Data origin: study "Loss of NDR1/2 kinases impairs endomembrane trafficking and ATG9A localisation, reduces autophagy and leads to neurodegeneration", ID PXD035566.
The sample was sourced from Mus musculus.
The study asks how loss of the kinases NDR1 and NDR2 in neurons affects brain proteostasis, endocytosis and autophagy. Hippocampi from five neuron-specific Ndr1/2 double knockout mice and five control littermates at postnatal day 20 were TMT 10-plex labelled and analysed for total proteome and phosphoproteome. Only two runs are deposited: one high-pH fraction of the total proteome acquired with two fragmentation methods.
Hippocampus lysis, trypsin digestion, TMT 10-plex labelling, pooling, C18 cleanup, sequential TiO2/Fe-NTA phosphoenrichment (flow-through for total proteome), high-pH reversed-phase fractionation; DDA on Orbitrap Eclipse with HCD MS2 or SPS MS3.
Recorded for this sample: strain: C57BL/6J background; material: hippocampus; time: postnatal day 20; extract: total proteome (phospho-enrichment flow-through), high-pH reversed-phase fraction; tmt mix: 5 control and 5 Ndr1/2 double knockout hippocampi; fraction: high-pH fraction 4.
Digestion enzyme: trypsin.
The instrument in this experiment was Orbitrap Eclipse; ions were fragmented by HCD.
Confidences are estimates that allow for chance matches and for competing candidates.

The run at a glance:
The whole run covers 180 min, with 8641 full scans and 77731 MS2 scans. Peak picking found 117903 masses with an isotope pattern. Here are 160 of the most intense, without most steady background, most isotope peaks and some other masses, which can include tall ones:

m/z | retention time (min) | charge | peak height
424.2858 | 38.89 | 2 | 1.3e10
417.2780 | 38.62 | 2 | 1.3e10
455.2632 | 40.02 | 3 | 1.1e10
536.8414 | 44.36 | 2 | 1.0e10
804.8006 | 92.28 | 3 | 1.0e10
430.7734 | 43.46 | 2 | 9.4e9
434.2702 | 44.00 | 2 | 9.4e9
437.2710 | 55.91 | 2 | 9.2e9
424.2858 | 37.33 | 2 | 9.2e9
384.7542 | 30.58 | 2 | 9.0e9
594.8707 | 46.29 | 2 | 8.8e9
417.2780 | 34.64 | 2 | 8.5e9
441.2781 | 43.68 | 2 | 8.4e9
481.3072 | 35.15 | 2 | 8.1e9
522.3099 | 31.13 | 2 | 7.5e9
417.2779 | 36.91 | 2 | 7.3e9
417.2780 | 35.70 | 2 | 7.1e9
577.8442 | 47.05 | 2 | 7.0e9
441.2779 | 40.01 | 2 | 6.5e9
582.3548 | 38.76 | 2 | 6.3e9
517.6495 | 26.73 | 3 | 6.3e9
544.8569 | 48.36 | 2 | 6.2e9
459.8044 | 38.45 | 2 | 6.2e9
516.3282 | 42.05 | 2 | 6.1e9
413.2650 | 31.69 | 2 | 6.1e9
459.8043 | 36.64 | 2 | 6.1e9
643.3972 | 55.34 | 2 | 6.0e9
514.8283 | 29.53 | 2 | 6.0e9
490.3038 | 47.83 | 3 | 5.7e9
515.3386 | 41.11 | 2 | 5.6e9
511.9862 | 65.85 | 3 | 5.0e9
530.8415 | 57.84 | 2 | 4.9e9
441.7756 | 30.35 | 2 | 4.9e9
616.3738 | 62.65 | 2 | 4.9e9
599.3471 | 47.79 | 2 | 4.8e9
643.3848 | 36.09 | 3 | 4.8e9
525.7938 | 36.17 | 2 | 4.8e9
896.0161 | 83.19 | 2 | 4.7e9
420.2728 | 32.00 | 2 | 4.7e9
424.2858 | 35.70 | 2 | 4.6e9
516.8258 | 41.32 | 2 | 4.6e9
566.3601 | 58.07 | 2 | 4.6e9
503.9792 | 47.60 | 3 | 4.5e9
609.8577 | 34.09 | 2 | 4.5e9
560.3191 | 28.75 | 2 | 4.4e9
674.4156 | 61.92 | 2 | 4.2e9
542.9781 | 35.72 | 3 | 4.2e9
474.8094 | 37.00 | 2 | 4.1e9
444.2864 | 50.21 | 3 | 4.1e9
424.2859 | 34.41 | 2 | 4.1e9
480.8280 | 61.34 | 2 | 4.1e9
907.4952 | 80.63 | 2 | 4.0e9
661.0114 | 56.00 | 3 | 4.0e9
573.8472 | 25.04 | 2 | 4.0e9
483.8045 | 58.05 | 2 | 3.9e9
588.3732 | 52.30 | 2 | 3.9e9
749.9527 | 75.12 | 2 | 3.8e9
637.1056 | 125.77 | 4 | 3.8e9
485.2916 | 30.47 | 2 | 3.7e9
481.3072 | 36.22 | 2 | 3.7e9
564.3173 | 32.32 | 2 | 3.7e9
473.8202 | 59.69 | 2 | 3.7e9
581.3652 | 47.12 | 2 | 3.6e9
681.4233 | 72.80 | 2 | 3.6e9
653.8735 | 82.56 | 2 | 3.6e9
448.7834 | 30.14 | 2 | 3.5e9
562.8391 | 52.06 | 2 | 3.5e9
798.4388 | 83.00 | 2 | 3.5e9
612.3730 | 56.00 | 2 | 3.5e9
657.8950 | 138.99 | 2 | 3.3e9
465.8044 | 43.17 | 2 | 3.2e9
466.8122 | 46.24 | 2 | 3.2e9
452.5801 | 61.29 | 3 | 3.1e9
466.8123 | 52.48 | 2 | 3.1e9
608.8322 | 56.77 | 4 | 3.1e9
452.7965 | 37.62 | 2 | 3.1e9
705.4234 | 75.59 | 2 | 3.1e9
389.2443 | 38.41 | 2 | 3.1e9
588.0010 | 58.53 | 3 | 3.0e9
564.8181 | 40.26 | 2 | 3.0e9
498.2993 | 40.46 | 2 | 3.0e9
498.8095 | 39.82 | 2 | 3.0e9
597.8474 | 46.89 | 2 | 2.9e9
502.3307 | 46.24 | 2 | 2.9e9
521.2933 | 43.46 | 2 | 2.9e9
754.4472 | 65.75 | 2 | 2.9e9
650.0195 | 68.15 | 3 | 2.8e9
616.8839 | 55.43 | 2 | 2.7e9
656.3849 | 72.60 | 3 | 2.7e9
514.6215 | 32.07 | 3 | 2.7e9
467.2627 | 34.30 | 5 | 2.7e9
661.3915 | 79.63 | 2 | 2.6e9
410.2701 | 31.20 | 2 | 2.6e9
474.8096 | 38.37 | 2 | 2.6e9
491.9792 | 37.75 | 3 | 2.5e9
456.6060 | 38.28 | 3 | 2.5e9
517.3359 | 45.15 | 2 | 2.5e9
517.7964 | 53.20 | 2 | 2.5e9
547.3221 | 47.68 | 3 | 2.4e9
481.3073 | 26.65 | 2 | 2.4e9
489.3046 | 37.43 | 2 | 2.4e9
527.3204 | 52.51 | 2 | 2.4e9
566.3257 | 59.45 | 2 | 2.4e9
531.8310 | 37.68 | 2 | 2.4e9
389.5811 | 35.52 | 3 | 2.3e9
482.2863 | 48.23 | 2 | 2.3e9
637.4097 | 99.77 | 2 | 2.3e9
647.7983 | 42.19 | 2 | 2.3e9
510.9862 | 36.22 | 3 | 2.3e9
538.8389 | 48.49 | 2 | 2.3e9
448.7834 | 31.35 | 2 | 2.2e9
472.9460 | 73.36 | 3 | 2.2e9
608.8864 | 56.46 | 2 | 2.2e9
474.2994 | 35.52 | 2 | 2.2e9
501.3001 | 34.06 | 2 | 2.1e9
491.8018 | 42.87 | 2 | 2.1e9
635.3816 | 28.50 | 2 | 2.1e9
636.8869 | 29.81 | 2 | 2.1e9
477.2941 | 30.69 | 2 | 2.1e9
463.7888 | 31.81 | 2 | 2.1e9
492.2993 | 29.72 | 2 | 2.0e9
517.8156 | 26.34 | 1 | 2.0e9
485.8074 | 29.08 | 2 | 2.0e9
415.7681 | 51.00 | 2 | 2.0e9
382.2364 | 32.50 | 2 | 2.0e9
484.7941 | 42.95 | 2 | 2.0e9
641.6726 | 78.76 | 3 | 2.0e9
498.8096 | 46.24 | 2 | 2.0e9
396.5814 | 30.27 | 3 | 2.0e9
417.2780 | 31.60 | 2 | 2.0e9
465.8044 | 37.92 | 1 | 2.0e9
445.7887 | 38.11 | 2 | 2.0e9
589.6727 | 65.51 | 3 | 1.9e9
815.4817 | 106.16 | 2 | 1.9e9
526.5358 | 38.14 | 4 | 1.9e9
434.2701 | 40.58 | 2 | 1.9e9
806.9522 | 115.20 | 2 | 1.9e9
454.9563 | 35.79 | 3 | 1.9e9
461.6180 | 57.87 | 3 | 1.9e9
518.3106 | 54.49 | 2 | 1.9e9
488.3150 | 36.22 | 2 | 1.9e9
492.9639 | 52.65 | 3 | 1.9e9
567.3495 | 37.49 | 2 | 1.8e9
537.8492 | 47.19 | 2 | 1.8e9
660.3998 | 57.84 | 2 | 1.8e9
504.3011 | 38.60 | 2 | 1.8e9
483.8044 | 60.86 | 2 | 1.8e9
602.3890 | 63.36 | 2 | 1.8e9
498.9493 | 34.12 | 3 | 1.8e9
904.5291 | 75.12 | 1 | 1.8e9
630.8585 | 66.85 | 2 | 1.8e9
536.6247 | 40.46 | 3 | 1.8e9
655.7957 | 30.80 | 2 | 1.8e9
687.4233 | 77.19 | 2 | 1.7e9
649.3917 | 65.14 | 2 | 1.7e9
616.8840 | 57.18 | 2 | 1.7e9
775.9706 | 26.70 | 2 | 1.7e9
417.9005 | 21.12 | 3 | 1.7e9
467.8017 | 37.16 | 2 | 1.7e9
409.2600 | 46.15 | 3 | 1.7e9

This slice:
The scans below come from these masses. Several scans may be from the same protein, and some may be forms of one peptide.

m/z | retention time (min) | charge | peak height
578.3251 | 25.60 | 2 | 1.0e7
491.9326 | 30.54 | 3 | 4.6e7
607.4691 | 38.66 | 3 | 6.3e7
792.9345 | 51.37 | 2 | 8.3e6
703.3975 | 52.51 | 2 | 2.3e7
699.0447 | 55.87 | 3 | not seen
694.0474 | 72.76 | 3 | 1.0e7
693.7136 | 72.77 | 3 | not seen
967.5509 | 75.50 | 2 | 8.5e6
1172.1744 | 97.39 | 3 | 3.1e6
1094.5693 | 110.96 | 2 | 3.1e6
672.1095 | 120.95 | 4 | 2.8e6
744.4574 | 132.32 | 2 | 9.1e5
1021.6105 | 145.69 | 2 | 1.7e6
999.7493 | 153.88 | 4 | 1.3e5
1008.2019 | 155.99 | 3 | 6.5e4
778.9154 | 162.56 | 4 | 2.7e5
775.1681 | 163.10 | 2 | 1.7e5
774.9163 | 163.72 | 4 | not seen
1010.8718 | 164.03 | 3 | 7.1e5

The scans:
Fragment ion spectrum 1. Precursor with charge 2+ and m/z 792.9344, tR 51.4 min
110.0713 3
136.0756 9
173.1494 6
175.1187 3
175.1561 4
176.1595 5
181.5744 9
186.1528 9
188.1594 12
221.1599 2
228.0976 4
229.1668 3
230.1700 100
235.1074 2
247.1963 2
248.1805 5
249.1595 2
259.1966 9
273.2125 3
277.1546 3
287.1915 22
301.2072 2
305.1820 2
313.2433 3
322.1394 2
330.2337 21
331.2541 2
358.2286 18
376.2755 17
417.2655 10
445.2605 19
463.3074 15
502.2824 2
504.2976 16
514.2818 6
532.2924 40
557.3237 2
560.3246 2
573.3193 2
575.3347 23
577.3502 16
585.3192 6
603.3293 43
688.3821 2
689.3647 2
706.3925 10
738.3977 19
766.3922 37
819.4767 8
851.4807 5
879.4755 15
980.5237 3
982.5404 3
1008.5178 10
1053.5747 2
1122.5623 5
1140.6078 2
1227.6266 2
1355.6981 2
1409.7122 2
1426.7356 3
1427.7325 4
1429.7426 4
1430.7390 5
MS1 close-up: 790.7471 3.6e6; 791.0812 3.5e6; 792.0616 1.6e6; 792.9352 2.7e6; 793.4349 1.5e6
Matched peaks: y1+ = 376.2755, y2+ = 463.3074, y3+ = 577.3502, y4+ = 706.3925, y5+ = 819.4767, y6+ = 982.5404, y7+ = 1053.5747, y8+ = 1140.6078, b1+ = 287.1915, b2+ = 358.2286, b3+ = 445.2605, b4+ = 532.2924, b5+ = 603.3293, b6+ = 766.3922, b7+ = 879.4755, b8+ = 1008.5178, b9+ = 1122.5623, y3-NH3+ = 560.3246, y4-H2O+ = 688.3821, y4-NH3+ = 689.3647, b4-H2O+ = 514.2818, b5-H2O+ = 585.3192, a1+ = 259.1966, a2+ = 330.2337, a3+ = 417.2655, a4+ = 504.2976, a5+ = 575.3347, a6+ = 738.3977, a7+ = 851.4807, a8+ = 980.5237, AY internal = 235.1074, YL-CO internal = 249.1595, YL internal = 277.1546, SAY internal = 322.1394, Imm-Y = 136.0756, cleaved tag = 230.1700
Likeliest peptide: [+229.1629]-GASSAYLENSK[+229.1629] [confident, 99%]
Protein: Ubiquitin-protein ligase E3A (Ube3a, O08759)

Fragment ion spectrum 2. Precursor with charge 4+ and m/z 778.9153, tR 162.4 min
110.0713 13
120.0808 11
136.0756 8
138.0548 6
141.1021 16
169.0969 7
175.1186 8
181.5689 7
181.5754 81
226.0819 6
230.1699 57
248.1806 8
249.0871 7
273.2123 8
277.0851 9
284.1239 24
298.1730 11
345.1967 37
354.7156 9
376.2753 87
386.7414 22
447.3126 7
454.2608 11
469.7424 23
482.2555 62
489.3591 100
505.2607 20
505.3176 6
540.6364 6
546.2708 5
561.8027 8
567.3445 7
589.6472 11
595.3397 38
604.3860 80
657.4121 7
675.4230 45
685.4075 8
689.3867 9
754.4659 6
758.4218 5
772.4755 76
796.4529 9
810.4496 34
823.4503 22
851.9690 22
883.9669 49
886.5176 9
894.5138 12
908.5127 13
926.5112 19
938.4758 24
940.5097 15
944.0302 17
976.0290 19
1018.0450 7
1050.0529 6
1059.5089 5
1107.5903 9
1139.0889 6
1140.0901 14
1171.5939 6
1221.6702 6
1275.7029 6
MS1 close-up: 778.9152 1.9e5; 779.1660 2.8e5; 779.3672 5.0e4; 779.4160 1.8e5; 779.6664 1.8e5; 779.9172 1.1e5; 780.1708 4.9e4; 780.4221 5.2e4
Matched peaks: y1+ = 376.2753, y2+ = 489.3591, y3+ = 604.3860, y4+ = 675.4230, y5+ = 772.4755, y5++ = 386.7414, y6+ = 886.5176, b1+ = 345.1967, b2+ = 482.2555, b3+ = 595.3397, b3++ = 298.1730, b4++ = 354.7156, b5+ = 823.4503, b6+ = 938.4758, b6++ = 469.7424, b7++ = 505.2607, b8++ = 561.8027, b9+ = 1221.6702, b10++ = 689.3867, b12++ = 810.4496, b12+++ = 540.6364, b13++ = 883.9669, b13+++ = 589.6472, b14++ = 940.5097, b15++ = 976.0290, y4-H2O+ = 657.4121, y5-H2O+ = 754.4659, a2+ = 454.2608, a3+ = 567.3445, PA-CO internal = 141.1021, PA internal = 169.0969, EM[+15.9949] internal = 277.0851, PAD internal = 284.1239, RLEM[+15.9949] internal = 546.2708, Imm-H = 110.0713, cleaved tag = 230.1699
Likeliest peptide: [+229.1629]-DHIIDDALVRLEM[+15.9949]IAM[+15.9949]ENPADLK[+229.1629] [confident, 99%]
Protein: Ubiquitin-protein ligase E3A (Ube3a, O08759)

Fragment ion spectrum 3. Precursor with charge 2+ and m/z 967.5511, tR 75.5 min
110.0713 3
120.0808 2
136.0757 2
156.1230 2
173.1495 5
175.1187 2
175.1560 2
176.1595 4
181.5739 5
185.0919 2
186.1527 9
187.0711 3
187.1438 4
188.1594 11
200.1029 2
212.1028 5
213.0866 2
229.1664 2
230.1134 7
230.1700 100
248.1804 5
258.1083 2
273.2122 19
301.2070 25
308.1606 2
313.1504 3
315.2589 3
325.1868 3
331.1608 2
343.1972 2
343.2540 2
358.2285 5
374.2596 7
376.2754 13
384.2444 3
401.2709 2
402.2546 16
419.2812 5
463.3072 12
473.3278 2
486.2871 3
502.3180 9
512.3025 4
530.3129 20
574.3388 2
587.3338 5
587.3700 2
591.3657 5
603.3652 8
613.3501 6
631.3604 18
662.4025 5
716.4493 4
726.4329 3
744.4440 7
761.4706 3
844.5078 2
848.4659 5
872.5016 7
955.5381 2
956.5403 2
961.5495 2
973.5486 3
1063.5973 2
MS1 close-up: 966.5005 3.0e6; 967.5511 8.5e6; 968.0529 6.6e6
Matched peaks: y1+ = 376.2754, y2+ = 463.3072, y3+ = 591.3657, y4+ = 662.4025, y6+ = 848.4659, y7+ = 961.5495, b1+ = 301.2070, b2+ = 402.2546, b3+ = 530.3129, b4+ = 631.3604, b5+ = 744.4440, b6+ = 872.5016, b7+ = 973.5486, y3-NH3+ = 574.3388, b2-H2O+ = 384.2444, b3-H2O+ = 512.3025, b4-H2O+ = 613.3501, b5-H2O+ = 726.4329, b7-H2O+ = 955.5381, a1+ = 273.2122, a2+ = 374.2596, a3+ = 502.3180, a4+ = 603.3652, a5+ = 716.4493, a6+ = 844.5078, GE internal = 187.0711, AQ internal = 200.1029, TQ-H2O internal = 212.1028, TQ internal = 230.1134, GEA internal = 258.1083, TQT-H2O internal = 313.1504, QTL-H2O internal = 325.1868, TQT internal = 331.1608, QTL internal = 343.1972, cleaved tag = 230.1700, b7-H2O+ M+1 = 956.5403
Likeliest peptide: [+229.1629]-ATQTLQTLGEAQSK[+229.1629] [confident, 99%]
Protein: Myb-binding protein 1A (Mybbp1a, Q7TPV4)

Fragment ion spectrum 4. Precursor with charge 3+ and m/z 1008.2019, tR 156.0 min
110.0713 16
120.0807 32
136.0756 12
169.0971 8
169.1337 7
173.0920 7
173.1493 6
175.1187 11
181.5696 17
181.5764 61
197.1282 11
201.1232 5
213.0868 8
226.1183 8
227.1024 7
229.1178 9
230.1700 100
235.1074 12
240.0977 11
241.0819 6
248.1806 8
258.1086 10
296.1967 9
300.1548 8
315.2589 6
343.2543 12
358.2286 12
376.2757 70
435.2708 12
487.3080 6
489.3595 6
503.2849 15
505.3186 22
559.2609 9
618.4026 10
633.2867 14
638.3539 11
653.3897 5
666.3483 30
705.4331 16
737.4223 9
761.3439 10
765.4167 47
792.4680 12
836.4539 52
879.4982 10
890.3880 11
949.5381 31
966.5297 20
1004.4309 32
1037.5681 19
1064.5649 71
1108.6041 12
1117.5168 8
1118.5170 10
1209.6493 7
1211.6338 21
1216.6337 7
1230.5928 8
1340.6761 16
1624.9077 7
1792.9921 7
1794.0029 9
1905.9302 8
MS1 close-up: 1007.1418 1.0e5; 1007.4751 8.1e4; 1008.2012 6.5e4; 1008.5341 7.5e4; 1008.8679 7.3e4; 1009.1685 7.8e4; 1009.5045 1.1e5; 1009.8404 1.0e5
Matched peaks: y1+ = 175.1187, y3+ = 435.2708, y10+ = 1216.6337, y14+ = 1624.9077, y16+ = 1792.9921, b1+ = 358.2286, b3+ = 633.2867, b4+ = 761.3439, b5+ = 890.3880, b6+ = 1004.4309, b7+ = 1117.5168, b8+ = 1230.5928, Imm-H = 110.0713, Imm-F = 120.0807, cleaved tag = 230.1700, b7+ M+1 = 1118.5170, y16+ M+1 = 1794.0029
Likeliest peptide: [+229.1629]-QC[+57.0215]DQENLLPAPVVLTSVHELDLFR [probable, 90%]
Protein: Protein DENND6B (Dennd6b, Q9D9V7)
Probable second peptide in the scan: [+229.1629]-LC[+57.0215]YVALDFEQEM[+15.9949]ATAASSSSLEK[+229.1629]/3 at m/z 1008.84, with y1+ = 376.2757, b2+ = 503.2849, y2+ = 505.3186, y3+ = 618.4026, b3+ = 666.3483, y4+ = 705.4331, b4+ = 765.4167, y5+ = 792.4680, b5+ = 836.4539, y6+ = 879.4982, b6+ = 949.5381, y7+ = 966.5297, y8+ = 1037.5681, b7+ = 1064.5649, y9+ = 1108.6041, y10+ = 1209.6493, b8+ = 1211.6338, b9+ = 1340.6761

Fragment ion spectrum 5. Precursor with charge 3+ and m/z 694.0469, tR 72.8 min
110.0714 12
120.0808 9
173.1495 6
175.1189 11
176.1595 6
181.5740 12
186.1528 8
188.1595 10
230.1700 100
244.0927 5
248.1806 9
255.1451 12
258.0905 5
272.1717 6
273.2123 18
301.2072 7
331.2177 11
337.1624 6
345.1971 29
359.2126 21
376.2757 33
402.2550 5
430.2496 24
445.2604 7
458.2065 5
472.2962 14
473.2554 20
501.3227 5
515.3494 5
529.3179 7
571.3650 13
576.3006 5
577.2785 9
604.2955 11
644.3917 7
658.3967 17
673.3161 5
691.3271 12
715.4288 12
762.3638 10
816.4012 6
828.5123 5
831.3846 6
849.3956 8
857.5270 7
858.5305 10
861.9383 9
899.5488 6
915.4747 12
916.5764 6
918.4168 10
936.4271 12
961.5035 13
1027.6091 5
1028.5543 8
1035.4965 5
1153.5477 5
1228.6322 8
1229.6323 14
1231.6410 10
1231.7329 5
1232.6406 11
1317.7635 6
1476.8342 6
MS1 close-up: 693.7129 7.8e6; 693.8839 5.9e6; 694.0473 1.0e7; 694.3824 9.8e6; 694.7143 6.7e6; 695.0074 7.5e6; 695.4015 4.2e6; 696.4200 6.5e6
Matched peaks: y1+ = 376.2757, y6+ = 916.5764, y10+ = 1317.7635, b1+ = 345.1971, b2+ = 473.2554, b3+ = 604.2955, b4+ = 691.3271, b5+ = 762.3638, b6+ = 849.3956, b7+ = 936.4271, b8+ = 1035.4965, y2-NH3+ = 515.3494, y3-NH3+ = 644.3917, y4-NH3+ = 715.4288, y5-NH3+ = 828.5123, y6-NH3+ = 899.5488, y7-NH3+ = 1027.6091, b4-H2O+ = 673.3161, b6-H2O+ = 831.3846, b7-H2O+ = 918.4168, a2+ = 445.2604, a3+ = 576.3006, cleaved tag = 230.1700
Likeliest peptide: [+229.1629]-DQMSASSVQALAERK[+229.1629] picked at isotope +1 [confident, 99%]
Protein: Syntaxin-6 (Stx6, Q9JKK1)

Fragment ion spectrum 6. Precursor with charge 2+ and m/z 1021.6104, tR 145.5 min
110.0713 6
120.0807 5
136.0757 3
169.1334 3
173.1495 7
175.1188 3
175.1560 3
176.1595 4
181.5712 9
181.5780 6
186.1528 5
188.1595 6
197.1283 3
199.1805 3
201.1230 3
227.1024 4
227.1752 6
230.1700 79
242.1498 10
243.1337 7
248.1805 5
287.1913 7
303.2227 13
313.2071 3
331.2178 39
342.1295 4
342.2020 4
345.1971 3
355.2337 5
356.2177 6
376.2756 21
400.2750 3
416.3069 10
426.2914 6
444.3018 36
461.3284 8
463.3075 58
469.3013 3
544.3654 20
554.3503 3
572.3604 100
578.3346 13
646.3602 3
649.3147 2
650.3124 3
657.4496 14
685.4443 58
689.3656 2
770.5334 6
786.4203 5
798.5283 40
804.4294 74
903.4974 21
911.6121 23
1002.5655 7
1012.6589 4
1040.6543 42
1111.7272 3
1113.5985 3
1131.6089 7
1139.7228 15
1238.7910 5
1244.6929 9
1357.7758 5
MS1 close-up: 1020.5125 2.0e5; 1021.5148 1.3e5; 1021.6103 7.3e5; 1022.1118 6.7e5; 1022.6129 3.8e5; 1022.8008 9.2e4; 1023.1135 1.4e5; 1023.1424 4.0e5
Matched peaks: y1+ = 376.2756, y2+ = 463.3075, y3+ = 578.3346, y5+ = 804.4294, y6+ = 903.4974, y7+ = 1002.5655, y8+ = 1131.6089, y9+ = 1244.6929, y10+ = 1357.7758, b1+ = 331.2178, b2+ = 444.3018, b3+ = 572.3604, b4+ = 685.4443, b5+ = 798.5283, b6+ = 911.6121, b7+ = 1040.6543, b8+ = 1139.7228, b9+ = 1238.7910, y4-H2O+ = 689.3656, y5-H2O+ = 786.4203, y8-H2O+ = 1113.5985, b2-H2O+ = 426.2914, b3-H2O+ = 554.3503, a1+ = 303.2227, a2+ = 416.3069, a3+ = 544.3654, a4+ = 657.4496, a5+ = 770.5334, a7+ = 1012.6589, a8+ = 1111.7272, VP-CO internal = 169.1334, VP internal = 197.1283, II-CO internal = 199.1805, PE internal = 227.1024, II internal = 227.1752, LQ internal = 242.1498, LE internal = 243.1337, PED internal = 342.1295, LEV internal = 342.2020, LQI internal = 355.2337, ILE internal = 356.2177, IILE internal = 469.3013, cleaved tag = 230.1700
Likeliest peptide: [+229.1629]-TLQIILEVVPEDSK[+229.1629] [confident, 99%]
Protein: Cystine/glutamate transporter (Slc7a11, Q9WTR6)

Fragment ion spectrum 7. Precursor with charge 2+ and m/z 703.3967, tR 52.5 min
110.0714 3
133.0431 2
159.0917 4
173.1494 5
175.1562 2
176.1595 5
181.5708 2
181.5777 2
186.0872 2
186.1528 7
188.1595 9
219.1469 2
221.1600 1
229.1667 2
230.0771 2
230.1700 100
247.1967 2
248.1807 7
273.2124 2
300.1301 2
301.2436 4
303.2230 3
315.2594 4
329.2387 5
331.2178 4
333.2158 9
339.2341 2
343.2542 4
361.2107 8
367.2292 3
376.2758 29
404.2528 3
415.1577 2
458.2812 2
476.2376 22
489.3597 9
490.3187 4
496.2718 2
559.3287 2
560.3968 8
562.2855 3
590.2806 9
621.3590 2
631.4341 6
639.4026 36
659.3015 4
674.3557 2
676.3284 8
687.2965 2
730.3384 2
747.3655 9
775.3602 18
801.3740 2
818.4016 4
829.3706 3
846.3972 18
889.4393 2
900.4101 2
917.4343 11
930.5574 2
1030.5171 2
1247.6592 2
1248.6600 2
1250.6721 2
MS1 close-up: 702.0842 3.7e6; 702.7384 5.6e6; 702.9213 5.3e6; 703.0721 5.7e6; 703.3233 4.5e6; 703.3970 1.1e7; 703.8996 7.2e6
Matched peaks: y1+ = 376.2758, y2+ = 489.3597, y3+ = 560.3968, y4+ = 631.4341, y7+ = 930.5574, b1+ = 361.2107, b2+ = 476.2376, b3+ = 590.2806, b5+ = 775.3602, b6+ = 846.3972, b7+ = 917.4343, b8+ = 1030.5171, b4-NH3+ = 687.2965, b6-NH3+ = 829.3706, b7-NH3+ = 900.4101, a1+ = 333.2158, a3+ = 562.2855, a5+ = 747.3655, a6+ = 818.4016, a7+ = 889.4393, NNA internal = 300.1301, DNNA internal = 415.1577, cleaved tag = 230.1700
Likeliest peptide: [+229.1629]-MDNNAAAIK[+229.1629] [confident, 99%]
Protein: Ubiquitin-protein ligase E3A (Ube3a, O08759)

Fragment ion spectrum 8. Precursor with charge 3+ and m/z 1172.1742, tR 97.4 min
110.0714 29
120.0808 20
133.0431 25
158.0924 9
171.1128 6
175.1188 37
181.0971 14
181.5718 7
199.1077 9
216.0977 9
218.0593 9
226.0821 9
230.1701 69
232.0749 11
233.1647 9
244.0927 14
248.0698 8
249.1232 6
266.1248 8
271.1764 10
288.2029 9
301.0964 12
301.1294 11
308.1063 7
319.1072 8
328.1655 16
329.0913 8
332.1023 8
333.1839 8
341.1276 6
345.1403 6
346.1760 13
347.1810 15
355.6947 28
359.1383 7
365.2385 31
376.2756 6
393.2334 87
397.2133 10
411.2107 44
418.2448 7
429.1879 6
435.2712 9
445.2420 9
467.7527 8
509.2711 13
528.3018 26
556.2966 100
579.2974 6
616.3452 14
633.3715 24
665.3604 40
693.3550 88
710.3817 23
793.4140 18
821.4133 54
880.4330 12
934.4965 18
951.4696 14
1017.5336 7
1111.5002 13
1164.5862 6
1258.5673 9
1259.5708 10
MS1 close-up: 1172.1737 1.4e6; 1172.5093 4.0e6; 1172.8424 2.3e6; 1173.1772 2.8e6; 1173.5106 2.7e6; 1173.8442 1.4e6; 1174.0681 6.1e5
Matched peaks: y1+ = 175.1188, y2+ = 288.2029, y3+ = 435.2712, y5+ = 633.3715, y7+ = 880.4330, y8+ = 951.4696, y9+ = 1111.5002, y10+ = 1258.5673, b1+ = 393.2334, b2+ = 556.2966, b3+ = 693.3550, b3++ = 347.1810, b4+ = 821.4133, b4++ = 411.2107, b5+ = 934.4965, b5++ = 467.7527, b7+ = 1164.5862, y1-NH3+ = 158.0924, y2-NH3+ = 271.1764, y3-NH3+ = 418.2448, y5-NH3+ = 616.3452, b6-H2O+ = 1017.5336, b6-H2O++ = 509.2711, a1+ = 365.2385, a2+ = 528.3018, a3+ = 665.3604, a4+ = 793.4140, PT-CO internal = 171.1128, PT-H2O internal = 181.0971, PT internal = 199.1077, TN internal = 216.0977, GC[+57.0215] internal = 218.0593, NE-H2O internal = 226.0821, AC[+57.0215] internal = 232.0749, NE internal = 244.0927, SC[+57.0215] internal = 248.0698, TF internal = 249.1232, HQ internal = 266.1248, C[+57.0215]AS-H2O internal = 301.0964, YH internal = 301.1294, FC[+57.0215] internal = 308.1063, C[+57.0215]AS internal = 319.1072, PTF-H2O internal = 328.1655, C[+57.0215]GN internal = 332.1023, C[+57.0215]PT-H2O internal = 341.1276, TNE internal = 345.1403, PTF internal = 346.1760, C[+57.0215]PT internal = 359.1383, YHQ internal = 429.1879, Imm-H = 110.0714, Imm-F = 120.0808, Imm-C(cam) = 133.0431, cleaved tag = 230.1701, y10+ M+1 = 1259.5708
Likeliest peptide: [+229.1629]-YYHQLTEGC[+57.0215]GNEAC[+57.0215]TNEFC[+57.0215]ASC[+57.0215]PTFLR [confident, 99%]
Protein: Ubiquitin-protein ligase E3A (Ube3a, O08759)

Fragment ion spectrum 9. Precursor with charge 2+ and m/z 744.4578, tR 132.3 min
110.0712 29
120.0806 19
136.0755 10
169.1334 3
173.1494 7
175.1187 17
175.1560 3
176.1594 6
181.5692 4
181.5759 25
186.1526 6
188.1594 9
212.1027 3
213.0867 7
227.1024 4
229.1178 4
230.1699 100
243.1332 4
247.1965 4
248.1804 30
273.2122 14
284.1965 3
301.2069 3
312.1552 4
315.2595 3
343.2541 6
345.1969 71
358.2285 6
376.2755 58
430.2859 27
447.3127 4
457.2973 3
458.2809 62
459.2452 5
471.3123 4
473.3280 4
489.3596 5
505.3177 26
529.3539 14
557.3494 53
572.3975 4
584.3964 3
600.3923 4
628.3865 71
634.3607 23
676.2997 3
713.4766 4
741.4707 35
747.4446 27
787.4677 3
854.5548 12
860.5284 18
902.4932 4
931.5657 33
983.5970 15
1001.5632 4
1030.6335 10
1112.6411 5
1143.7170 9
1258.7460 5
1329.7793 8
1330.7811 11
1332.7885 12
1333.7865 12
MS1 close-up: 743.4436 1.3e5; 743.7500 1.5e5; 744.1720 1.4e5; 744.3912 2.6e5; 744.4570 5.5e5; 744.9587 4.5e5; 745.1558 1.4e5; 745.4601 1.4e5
Matched peaks: y1+ = 376.2755, y2+ = 505.3177, y3+ = 634.3607, y4+ = 747.4446, y5+ = 860.5284, y6+ = 931.5657, y7+ = 1030.6335, y8+ = 1143.7170, b1+ = 345.1969, b2+ = 458.2809, b3+ = 557.3494, b4+ = 628.3865, b5+ = 741.4707, b6+ = 854.5548, b7+ = 983.5970, b8+ = 1112.6411, a2+ = 430.2859, a3+ = 529.3539, a4+ = 600.3923, a5+ = 713.4766, LE internal = 243.1332, LVA internal = 284.1965, cleaved tag = 230.1699
Likeliest peptide: [+229.1629]-DLVAILEEK[+229.1629] [confident, 99%]
Protein: Pleckstrin homology domain containing, family G (with RhoGef domain) member 1 (Plekhg1, A0A5F8MPP0)

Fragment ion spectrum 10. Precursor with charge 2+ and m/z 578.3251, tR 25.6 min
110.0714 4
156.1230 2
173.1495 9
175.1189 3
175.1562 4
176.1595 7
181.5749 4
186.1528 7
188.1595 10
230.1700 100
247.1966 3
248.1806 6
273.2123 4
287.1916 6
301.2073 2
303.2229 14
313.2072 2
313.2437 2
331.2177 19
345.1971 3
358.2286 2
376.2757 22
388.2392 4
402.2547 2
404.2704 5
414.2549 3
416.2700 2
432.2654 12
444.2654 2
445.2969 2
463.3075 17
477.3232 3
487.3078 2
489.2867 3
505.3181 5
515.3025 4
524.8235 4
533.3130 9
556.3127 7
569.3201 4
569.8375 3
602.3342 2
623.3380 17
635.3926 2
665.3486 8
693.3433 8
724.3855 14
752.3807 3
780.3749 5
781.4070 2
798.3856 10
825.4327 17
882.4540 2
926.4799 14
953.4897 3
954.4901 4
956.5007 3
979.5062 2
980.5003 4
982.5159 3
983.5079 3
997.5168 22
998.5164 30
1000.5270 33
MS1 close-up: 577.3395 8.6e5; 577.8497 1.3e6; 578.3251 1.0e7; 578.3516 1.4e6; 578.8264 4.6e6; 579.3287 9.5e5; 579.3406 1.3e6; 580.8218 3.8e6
Matched peaks: y1+ = 376.2757, y2+ = 463.3075, y6+ = 825.4327, b1+ = 331.2177, b3+ = 489.2867, b5+ = 693.3433, b6+ = 780.3749, y2-H2O+ = 445.2969, a1+ = 303.2229, a5+ = 665.3486, a6+ = 752.3807, parent-H2O++ = 569.3201, cleaved tag = 230.1700
Likeliest peptide: [+229.1629]-TSAGM[+15.9949]SK[+229.1629] [unlikely, 15%]; alternatively [+229.1629]-STAGM[+15.9949]SK[+229.1629] [unlikely, 10%]

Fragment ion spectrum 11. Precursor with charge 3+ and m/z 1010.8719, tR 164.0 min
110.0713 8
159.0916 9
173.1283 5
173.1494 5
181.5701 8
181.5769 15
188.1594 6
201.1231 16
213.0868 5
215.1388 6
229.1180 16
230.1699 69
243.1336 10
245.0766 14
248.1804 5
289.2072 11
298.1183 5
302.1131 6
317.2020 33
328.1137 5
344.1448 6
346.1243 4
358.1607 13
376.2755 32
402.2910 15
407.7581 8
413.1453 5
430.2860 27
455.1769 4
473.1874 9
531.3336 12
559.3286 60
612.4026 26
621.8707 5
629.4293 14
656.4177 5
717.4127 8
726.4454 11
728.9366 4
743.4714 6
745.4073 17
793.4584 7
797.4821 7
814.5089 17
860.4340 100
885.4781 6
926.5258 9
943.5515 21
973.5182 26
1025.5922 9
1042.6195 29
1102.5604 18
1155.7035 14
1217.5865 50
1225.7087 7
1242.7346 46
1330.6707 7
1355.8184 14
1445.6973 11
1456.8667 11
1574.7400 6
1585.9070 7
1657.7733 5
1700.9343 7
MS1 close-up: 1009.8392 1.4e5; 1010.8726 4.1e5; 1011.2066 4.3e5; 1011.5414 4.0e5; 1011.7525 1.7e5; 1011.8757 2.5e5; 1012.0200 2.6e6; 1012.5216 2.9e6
Matched peaks: y1+ = 376.2755, y3+ = 629.4293, y4+ = 743.4714, y5+ = 814.5089, y5++ = 407.7581, y6+ = 943.5515, y7+ = 1042.6195, y8+ = 1155.7035, y9+ = 1242.7346, y9++ = 621.8707, y10+ = 1355.8184, y11+ = 1456.8667, y11++ = 728.9366, y12+ = 1585.9070, y12++ = 793.4584, y13+ = 1700.9343, b1+ = 317.2020, b2+ = 430.2860, b3+ = 559.3286, b4+ = 745.4073, b5+ = 860.4340, b6+ = 973.5182, b7+ = 1102.5604, b8+ = 1217.5865, b9+ = 1330.6707, b10+ = 1445.6973, b11+ = 1574.7400, y3-NH3+ = 612.4026, y4-NH3+ = 726.4454, y5-NH3+ = 797.4821, y6-NH3+ = 926.5258, y7-NH3+ = 1025.5922, y9-NH3+ = 1225.7087, b12-H2O+ = 1657.7733, a1+ = 289.2072, a2+ = 402.2910, a3+ = 531.3336, a4+ = 717.4127, IS-CO internal = 173.1283, IS internal = 201.1231, TI internal = 215.1388, DL internal = 229.1180, IE internal = 243.1336, ED internal = 245.0766, WD internal = 302.1131, DET-H2O internal = 328.1137, DLD internal = 344.1448, DET internal = 346.1243, DLE internal = 358.1607, DLED internal = 473.1874, Imm-W = 159.0916, cleaved tag = 230.1699
Likeliest peptide: [+229.1629]-SIEWDLEDLDETISIVEANPRK[+229.1629] [confident, 99%]
Protein: Syntaxin-6 (Stx6, Q9JKK1)

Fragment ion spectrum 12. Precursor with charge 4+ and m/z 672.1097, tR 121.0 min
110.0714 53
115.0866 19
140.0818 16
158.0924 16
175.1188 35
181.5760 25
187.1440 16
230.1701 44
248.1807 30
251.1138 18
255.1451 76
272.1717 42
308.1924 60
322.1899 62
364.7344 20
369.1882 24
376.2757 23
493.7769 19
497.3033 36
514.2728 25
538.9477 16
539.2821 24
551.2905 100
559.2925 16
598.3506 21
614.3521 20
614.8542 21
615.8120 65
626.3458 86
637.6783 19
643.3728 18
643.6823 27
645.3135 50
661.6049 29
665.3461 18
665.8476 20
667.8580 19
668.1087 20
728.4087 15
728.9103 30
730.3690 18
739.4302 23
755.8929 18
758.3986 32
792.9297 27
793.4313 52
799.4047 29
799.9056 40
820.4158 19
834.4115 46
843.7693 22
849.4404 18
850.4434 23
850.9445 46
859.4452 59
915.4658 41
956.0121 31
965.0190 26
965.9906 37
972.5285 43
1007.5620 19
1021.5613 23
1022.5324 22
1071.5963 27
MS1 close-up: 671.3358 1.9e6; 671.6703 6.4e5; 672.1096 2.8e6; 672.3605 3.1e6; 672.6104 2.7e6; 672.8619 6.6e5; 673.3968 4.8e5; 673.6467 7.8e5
Matched peaks: y1+ = 175.1188, y2+ = 272.1717, y4+ = 514.2728, y5+ = 645.3135, y6+ = 758.3986, y7+ = 859.4452, y8+ = 972.5285, y9+ = 1071.5963, y10++ = 614.3521, y12++ = 728.4087, y13++ = 792.9297, y14++ = 850.4434, b4+ = 643.3728, b4++ = 322.1899, b7++ = 493.7769, b8++ = 551.2905, b9++ = 615.8120, b10++ = 665.3461, b12+++ = 538.9477, y1-NH3+ = 158.0924, y2-NH3+ = 255.1451, y3-NH3+ = 369.1882, b3-NH3+ = 497.3033, b4-NH3+ = 626.3458, b5-NH3+ = 739.4302, b12-NH3++ = 799.4047, b15-NH3++ = 956.0121, parent-NH3++++ = 667.8580, cleaved tag = 230.1701, b12+++ M+1 = 539.2821, y10++ M+1 = 614.8542, b10++ M+1 = 665.8476, parent-NH3++++ M+1 = 668.1087, b12-NH3++ M+1 = 799.9056, y14++ M+1 = 850.9445
Likeliest peptide: [+229.1629]-RAGELTEDEVERVITIMQNPR [confident, 99%]
Protein: Small ribosomal subunit protein uS13 (Rps18, P62270)

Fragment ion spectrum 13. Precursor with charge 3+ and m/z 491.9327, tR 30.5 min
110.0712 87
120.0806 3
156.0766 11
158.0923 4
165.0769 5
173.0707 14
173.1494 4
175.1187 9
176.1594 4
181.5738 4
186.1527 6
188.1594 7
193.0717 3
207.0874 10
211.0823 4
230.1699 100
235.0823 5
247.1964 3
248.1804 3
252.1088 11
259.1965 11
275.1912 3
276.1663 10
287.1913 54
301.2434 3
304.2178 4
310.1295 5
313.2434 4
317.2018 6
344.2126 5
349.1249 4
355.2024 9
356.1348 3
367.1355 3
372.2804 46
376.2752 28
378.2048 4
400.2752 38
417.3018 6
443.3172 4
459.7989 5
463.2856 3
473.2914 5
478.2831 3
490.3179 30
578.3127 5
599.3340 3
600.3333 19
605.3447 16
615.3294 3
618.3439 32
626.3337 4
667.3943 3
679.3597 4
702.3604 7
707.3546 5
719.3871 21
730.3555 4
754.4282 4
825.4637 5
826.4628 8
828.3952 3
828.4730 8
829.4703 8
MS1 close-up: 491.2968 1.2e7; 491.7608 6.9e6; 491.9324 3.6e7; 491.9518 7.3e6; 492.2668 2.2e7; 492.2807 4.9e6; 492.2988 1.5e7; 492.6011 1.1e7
Matched peaks: nothing assigned
Likeliest peptide: unknown

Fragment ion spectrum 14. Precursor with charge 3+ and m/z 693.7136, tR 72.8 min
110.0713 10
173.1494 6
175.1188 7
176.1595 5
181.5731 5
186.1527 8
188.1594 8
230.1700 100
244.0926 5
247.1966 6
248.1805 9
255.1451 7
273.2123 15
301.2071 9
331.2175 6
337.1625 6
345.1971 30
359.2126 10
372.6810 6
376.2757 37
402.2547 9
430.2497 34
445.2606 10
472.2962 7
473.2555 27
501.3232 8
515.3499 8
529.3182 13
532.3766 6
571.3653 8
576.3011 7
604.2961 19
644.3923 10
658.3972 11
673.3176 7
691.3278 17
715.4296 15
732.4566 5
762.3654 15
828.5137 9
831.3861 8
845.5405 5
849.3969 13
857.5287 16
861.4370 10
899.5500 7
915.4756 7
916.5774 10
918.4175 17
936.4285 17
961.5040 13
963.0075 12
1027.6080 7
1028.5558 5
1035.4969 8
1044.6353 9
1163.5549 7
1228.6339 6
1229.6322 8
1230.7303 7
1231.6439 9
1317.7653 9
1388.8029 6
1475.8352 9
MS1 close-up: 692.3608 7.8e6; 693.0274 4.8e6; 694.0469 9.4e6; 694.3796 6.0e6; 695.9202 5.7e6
Matched peaks: y1+ = 376.2757, y2+ = 532.3766, y4+ = 732.4566, y5+ = 845.5405, y6+ = 916.5774, y7+ = 1044.6353, y9+ = 1230.7303, y10+ = 1317.7653, y11+ = 1388.8029, y12+ = 1475.8352, b1+ = 345.1971, b2+ = 473.2555, b3+ = 604.2961, b4+ = 691.3278, b5+ = 762.3654, b6+ = 849.3969, b7+ = 936.4285, b8+ = 1035.4969, b9+ = 1163.5549, y2-NH3+ = 515.3499, y3-NH3+ = 644.3923, y4-NH3+ = 715.4296, y5-NH3+ = 828.5137, y6-NH3+ = 899.5500, y7-NH3+ = 1027.6080, b4-H2O+ = 673.3176, b6-H2O+ = 831.3861, b7-H2O+ = 918.4175, a2+ = 445.2606, a3+ = 576.3011, cleaved tag = 230.1700
Likeliest peptide: [+229.1629]-DQMSASSVQALAERK[+229.1629] [confident, 99%]
Protein: Syntaxin-6 (Stx6, Q9JKK1)

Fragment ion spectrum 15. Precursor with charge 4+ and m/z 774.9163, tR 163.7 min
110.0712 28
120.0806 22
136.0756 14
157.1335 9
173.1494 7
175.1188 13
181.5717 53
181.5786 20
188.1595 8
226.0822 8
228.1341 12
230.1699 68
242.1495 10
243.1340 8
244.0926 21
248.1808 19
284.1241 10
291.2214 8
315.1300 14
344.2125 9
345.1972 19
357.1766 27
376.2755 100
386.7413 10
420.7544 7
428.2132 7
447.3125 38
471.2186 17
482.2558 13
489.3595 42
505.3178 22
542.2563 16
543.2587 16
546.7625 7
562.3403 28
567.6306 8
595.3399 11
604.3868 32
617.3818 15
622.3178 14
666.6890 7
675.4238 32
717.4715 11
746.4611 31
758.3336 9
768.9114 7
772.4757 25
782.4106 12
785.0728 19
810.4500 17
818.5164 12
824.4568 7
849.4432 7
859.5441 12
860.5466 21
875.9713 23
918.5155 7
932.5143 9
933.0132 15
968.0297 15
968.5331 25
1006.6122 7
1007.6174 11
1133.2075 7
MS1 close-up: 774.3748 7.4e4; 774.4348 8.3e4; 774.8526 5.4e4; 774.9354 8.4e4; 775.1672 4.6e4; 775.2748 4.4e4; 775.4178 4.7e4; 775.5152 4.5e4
Compared with scan 2, this peptide measures about 16.00 Da lighter. Shared peaks include that scan's b3+, b12++, y1+, y2+, y3+, y4+, y5+ and y5++. Moved by the same mass, divided by the ion's charge: that scan's b13++ to 875.9713, b14++ to 932.5143, b15++ to 968.0297.
Matched peaks: y1+ = 376.2755, y2+ = 489.3595, y3+ = 604.3868, y4+ = 675.4238, y5+ = 772.4757, y5++ = 386.7413, b1+ = 345.1972, b2+ = 482.2558, b3+ = 595.3399, b12++ = 810.4500, b13++ = 875.9713, b14++ = 932.5143, b15++ = 968.0297, PAD internal = 284.1241, Imm-H = 110.0712, cleaved tag = 230.1699, b14++ M+1 = 933.0132, b15++ M+1 = 968.5331
Likeliest peptide: [+229.1629]-DHIIDDALVRLEMIAM[+15.9949]ENPADLK[+229.1629] [confident, 99%]
Protein: Ubiquitin-protein ligase E3A (Ube3a, O08759)

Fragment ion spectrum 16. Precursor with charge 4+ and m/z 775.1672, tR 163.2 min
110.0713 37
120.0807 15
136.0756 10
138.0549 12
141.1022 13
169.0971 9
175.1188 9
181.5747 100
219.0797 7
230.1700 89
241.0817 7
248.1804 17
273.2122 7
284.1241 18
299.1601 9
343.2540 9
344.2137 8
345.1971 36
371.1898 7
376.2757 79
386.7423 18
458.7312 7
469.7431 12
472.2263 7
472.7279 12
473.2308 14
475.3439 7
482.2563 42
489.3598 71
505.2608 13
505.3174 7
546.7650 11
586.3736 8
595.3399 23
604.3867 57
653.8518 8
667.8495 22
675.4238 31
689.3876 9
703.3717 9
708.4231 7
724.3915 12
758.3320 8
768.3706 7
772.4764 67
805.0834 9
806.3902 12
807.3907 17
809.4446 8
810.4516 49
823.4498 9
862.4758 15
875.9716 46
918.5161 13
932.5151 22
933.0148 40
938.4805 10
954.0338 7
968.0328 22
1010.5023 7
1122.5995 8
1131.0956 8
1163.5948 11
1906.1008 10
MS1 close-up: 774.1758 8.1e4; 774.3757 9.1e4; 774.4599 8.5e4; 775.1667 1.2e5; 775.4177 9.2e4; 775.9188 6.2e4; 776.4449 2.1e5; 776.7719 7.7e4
Matched peaks: y1+ = 376.2757, y2+ = 489.3598, y3+ = 604.3867, y4+ = 675.4238, y5+ = 772.4764, y5++ = 386.7423, b1+ = 345.1971, b2+ = 482.2563, b3+ = 595.3399, b4+ = 708.4231, b5+ = 823.4498, b6+ = 938.4805, b6++ = 469.7431, b7++ = 505.2608, b8+ = 1122.5995, b10++ = 689.3876, b12++ = 810.4516, b13++ = 875.9716, b14++ = 932.5151, b15++ = 968.0328, y3-H2O+ = 586.3736, PA-CO internal = 141.1022, PA internal = 169.0971, AM[+15.9949] internal = 219.0797, PAD internal = 284.1241, Imm-H = 110.0713, cleaved tag = 230.1700, b14++ M+1 = 933.0148
Likeliest peptide: [+229.1629]-DHIIDDALVRLEMIAM[+15.9949]ENPADLK[+229.1629] picked at isotope +1 [confident, 99%]
Protein: Ubiquitin-protein ligase E3A (Ube3a, O08759)

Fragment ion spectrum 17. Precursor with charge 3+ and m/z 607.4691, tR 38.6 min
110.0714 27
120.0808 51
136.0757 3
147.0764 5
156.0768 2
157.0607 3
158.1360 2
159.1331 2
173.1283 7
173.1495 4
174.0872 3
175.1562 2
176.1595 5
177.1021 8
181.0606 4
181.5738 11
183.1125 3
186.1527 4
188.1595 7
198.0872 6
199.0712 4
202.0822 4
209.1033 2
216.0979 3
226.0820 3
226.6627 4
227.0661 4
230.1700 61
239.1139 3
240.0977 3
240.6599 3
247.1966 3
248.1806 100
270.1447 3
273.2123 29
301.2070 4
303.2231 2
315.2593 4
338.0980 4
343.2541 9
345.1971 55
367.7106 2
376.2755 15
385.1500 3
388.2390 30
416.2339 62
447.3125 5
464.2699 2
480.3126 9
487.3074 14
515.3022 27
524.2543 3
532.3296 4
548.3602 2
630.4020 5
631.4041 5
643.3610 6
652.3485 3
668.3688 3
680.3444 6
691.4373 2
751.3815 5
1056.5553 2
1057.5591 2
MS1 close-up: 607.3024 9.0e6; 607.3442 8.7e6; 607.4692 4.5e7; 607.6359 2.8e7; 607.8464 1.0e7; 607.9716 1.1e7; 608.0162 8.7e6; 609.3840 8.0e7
Matched peaks: nothing assigned
Likeliest peptide: unassigned

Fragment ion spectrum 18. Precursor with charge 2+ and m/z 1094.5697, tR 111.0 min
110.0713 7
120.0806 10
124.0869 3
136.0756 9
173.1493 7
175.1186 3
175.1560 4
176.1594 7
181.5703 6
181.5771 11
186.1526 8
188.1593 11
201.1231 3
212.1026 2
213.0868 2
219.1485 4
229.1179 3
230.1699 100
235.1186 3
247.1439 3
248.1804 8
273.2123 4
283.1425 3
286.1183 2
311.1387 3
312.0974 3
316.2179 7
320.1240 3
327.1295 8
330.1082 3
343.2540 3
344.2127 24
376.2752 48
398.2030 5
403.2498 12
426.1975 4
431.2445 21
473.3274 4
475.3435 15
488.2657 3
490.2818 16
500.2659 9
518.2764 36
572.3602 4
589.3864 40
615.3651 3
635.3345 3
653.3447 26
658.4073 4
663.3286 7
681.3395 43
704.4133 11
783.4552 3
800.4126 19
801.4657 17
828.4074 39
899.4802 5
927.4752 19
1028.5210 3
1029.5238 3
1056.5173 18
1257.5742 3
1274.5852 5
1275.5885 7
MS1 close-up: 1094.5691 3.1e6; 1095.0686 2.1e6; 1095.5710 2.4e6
Matched peaks: nothing assigned
Likeliest peptide: not identified

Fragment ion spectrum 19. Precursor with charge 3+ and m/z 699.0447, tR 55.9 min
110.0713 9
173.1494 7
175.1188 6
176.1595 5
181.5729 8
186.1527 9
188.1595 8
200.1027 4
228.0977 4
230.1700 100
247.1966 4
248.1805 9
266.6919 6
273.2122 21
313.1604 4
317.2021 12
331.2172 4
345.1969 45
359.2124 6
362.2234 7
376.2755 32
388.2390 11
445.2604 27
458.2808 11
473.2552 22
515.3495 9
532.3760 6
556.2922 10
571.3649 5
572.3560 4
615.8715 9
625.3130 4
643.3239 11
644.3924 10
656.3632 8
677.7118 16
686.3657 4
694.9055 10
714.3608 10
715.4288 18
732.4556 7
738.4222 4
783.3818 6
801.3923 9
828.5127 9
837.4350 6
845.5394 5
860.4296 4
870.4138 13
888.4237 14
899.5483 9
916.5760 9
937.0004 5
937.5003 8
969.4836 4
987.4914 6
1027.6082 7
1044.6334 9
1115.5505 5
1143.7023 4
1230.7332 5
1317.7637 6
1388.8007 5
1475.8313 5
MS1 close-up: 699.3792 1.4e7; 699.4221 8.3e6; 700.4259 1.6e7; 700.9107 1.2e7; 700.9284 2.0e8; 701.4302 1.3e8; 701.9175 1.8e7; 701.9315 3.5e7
Relative to scan 14, this peptide measures about 15.99 Da heavier. Shared peaks include that scan's y4+, y5+, y6+, y7+, y9+, y10+, y11+ and y12+.
Matched peaks: y1+ = 376.2755, y2+ = 532.3760, y2++ = 266.6919, y4+ = 732.4556, y5+ = 845.5394, y6+ = 916.5760, y7+ = 1044.6334, y8+ = 1143.7023, y8++ = 572.3560, y9+ = 1230.7332, y9++ = 615.8715, y10+ = 1317.7637, y11+ = 1388.8007, y11++ = 694.9055, y12+ = 1475.8313, y12++ = 738.4222, b1+ = 345.1969, b2+ = 473.2552, b14++ = 860.4296, y2-NH3+ = 515.3495, y3-NH3+ = 644.3924, y4-NH3+ = 715.4288, y5-NH3+ = 828.5127, y6-NH3+ = 899.5483, y7-NH3+ = 1027.6082, b3-CH4SO+ = 556.2922, b4-CH4SO+ = 643.3239, b5-CH4SO+ = 714.3608, b6-CH4SO+ = 801.3923, b7-CH4SO+ = 888.4237, b8-CH4SO+ = 987.4914, b9-CH4SO+ = 1115.5505, a1+ = 317.2021, a2+ = 445.2604, parent-CH4SO+++ = 677.7118, QA internal = 200.1027, cleaved tag = 230.1700
Likeliest peptide: [+229.1629]-DQM[+15.9949]SASSVQALAERK[+229.1629] [confident, 99%]
Protein: Syntaxin-6 (Stx6, Q9JKK1)

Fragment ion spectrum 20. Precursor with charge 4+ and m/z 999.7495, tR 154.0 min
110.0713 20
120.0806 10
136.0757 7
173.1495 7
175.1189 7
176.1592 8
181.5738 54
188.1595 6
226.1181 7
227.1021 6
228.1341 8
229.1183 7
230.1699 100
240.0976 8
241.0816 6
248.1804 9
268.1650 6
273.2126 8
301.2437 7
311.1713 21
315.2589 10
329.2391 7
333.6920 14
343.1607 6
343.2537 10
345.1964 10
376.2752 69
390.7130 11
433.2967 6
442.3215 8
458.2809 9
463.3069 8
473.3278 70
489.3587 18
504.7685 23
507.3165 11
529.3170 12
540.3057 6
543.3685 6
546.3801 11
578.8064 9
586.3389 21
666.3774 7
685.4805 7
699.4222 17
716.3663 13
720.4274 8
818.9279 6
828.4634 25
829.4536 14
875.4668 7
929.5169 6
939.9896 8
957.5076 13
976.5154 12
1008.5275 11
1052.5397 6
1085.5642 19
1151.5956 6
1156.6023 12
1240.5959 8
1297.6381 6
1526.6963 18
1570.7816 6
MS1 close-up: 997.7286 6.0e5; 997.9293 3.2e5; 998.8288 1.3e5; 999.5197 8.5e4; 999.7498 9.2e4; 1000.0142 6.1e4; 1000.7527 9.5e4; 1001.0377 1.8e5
Matched peaks: y1+ = 376.2752, y2+ = 507.3165, y4+ = 720.4274, y12++ = 818.9279, y13++ = 875.4668, y14++ = 939.9896, y15++ = 1008.5275, y19++ = 1240.5959, b1+ = 343.2537, b4+ = 586.3389, b5+ = 699.4222, b6+ = 828.4634, b7+ = 957.5076, b8+ = 1085.5642, b9+ = 1156.6023, a1+ = 315.2589, a7+ = 929.5169, LDN internal = 343.1607, Imm-H = 110.0713, Imm-F = 120.0806, cleaved tag = 230.1699
Likeliest peptide: [+229.1629]-IGGELEEQAVM[+15.9949]LDDFSHELESTQSRLDNVMK[+229.1629] picked at isotope +1 [confident, 98%]
Protein: Syntaxin-6 (Stx6, Q9JKK1)

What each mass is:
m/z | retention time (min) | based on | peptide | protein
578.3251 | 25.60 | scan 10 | [+229.1629]-TSAGM[+15.9949]SK[+229.1629] (only a guess) | -
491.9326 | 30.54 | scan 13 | unknown | -
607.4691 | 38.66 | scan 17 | unknown | -
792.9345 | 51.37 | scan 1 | [+229.1629]-GASSAYLENSK[+229.1629] | Ube3a
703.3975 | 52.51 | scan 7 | [+229.1629]-MDNNAAAIK[+229.1629] | Ube3a
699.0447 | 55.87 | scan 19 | [+229.1629]-DQM[+15.9949]SASSVQALAERK[+229.1629] | Stx6
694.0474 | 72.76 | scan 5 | [+229.1629]-DQMSASSVQALAERK[+229.1629] picked at isotope +1 | Stx6
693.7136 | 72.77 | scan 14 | [+229.1629]-DQMSASSVQALAERK[+229.1629] | Stx6
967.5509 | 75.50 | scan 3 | [+229.1629]-ATQTLQTLGEAQSK[+229.1629] | Mybbp1a
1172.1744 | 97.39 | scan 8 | [+229.1629]-YYHQLTEGC[+57.0215]GNEAC[+57.0215]TNEFC[+57.0215]ASC[+57.0215]PTFLR | Ube3a
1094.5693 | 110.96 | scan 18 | unknown | -
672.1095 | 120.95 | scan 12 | [+229.1629]-RAGELTEDEVERVITIMQNPR | Rps18
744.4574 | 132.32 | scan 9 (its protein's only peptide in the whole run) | [+229.1629]-DLVAILEEK[+229.1629] | Plekhg1 (rests on one peptide)
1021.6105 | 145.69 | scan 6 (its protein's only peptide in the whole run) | [+229.1629]-TLQIILEVVPEDSK[+229.1629] | Slc7a11 (rests on one peptide)
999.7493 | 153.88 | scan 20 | [+229.1629]-IGGELEEQAVM[+15.9949]LDDFSHELESTQSRLDNVMK[+229.1629] picked at isotope +1 | Stx6
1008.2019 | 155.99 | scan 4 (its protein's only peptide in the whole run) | [+229.1629]-QC[+57.0215]DQENLLPAPVVLTSVHELDLFR | Dennd6b (rests on one peptide)
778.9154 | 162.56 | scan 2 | [+229.1629]-DHIIDDALVRLEM[+15.9949]IAM[+15.9949]ENPADLK[+229.1629] | Ube3a
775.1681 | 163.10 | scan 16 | [+229.1629]-DHIIDDALVRLEMIAM[+15.9949]ENPADLK[+229.1629] picked at isotope +1 | Ube3a
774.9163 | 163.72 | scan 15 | [+229.1629]-DHIIDDALVRLEMIAM[+15.9949]ENPADLK[+229.1629] | Ube3a
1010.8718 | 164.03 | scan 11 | [+229.1629]-SIEWDLEDLDETISIVEANPRK[+229.1629] | Stx6

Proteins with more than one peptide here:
- Scans 1, 2, 7, 8, 15 and 16: 4 peptides of Ubiquitin-protein ligase E3A (Ube3a, O08759). These scans cover residues 34-69, 89-99 and 525-547 of its 870 residues.
- Scans 5, 11, 14, 19 and 20: 3 peptides of Syntaxin-6 (Stx6, Q9JKK1). These scans cover residues 56-77, 104-118 and 190-220 of its 255 residues.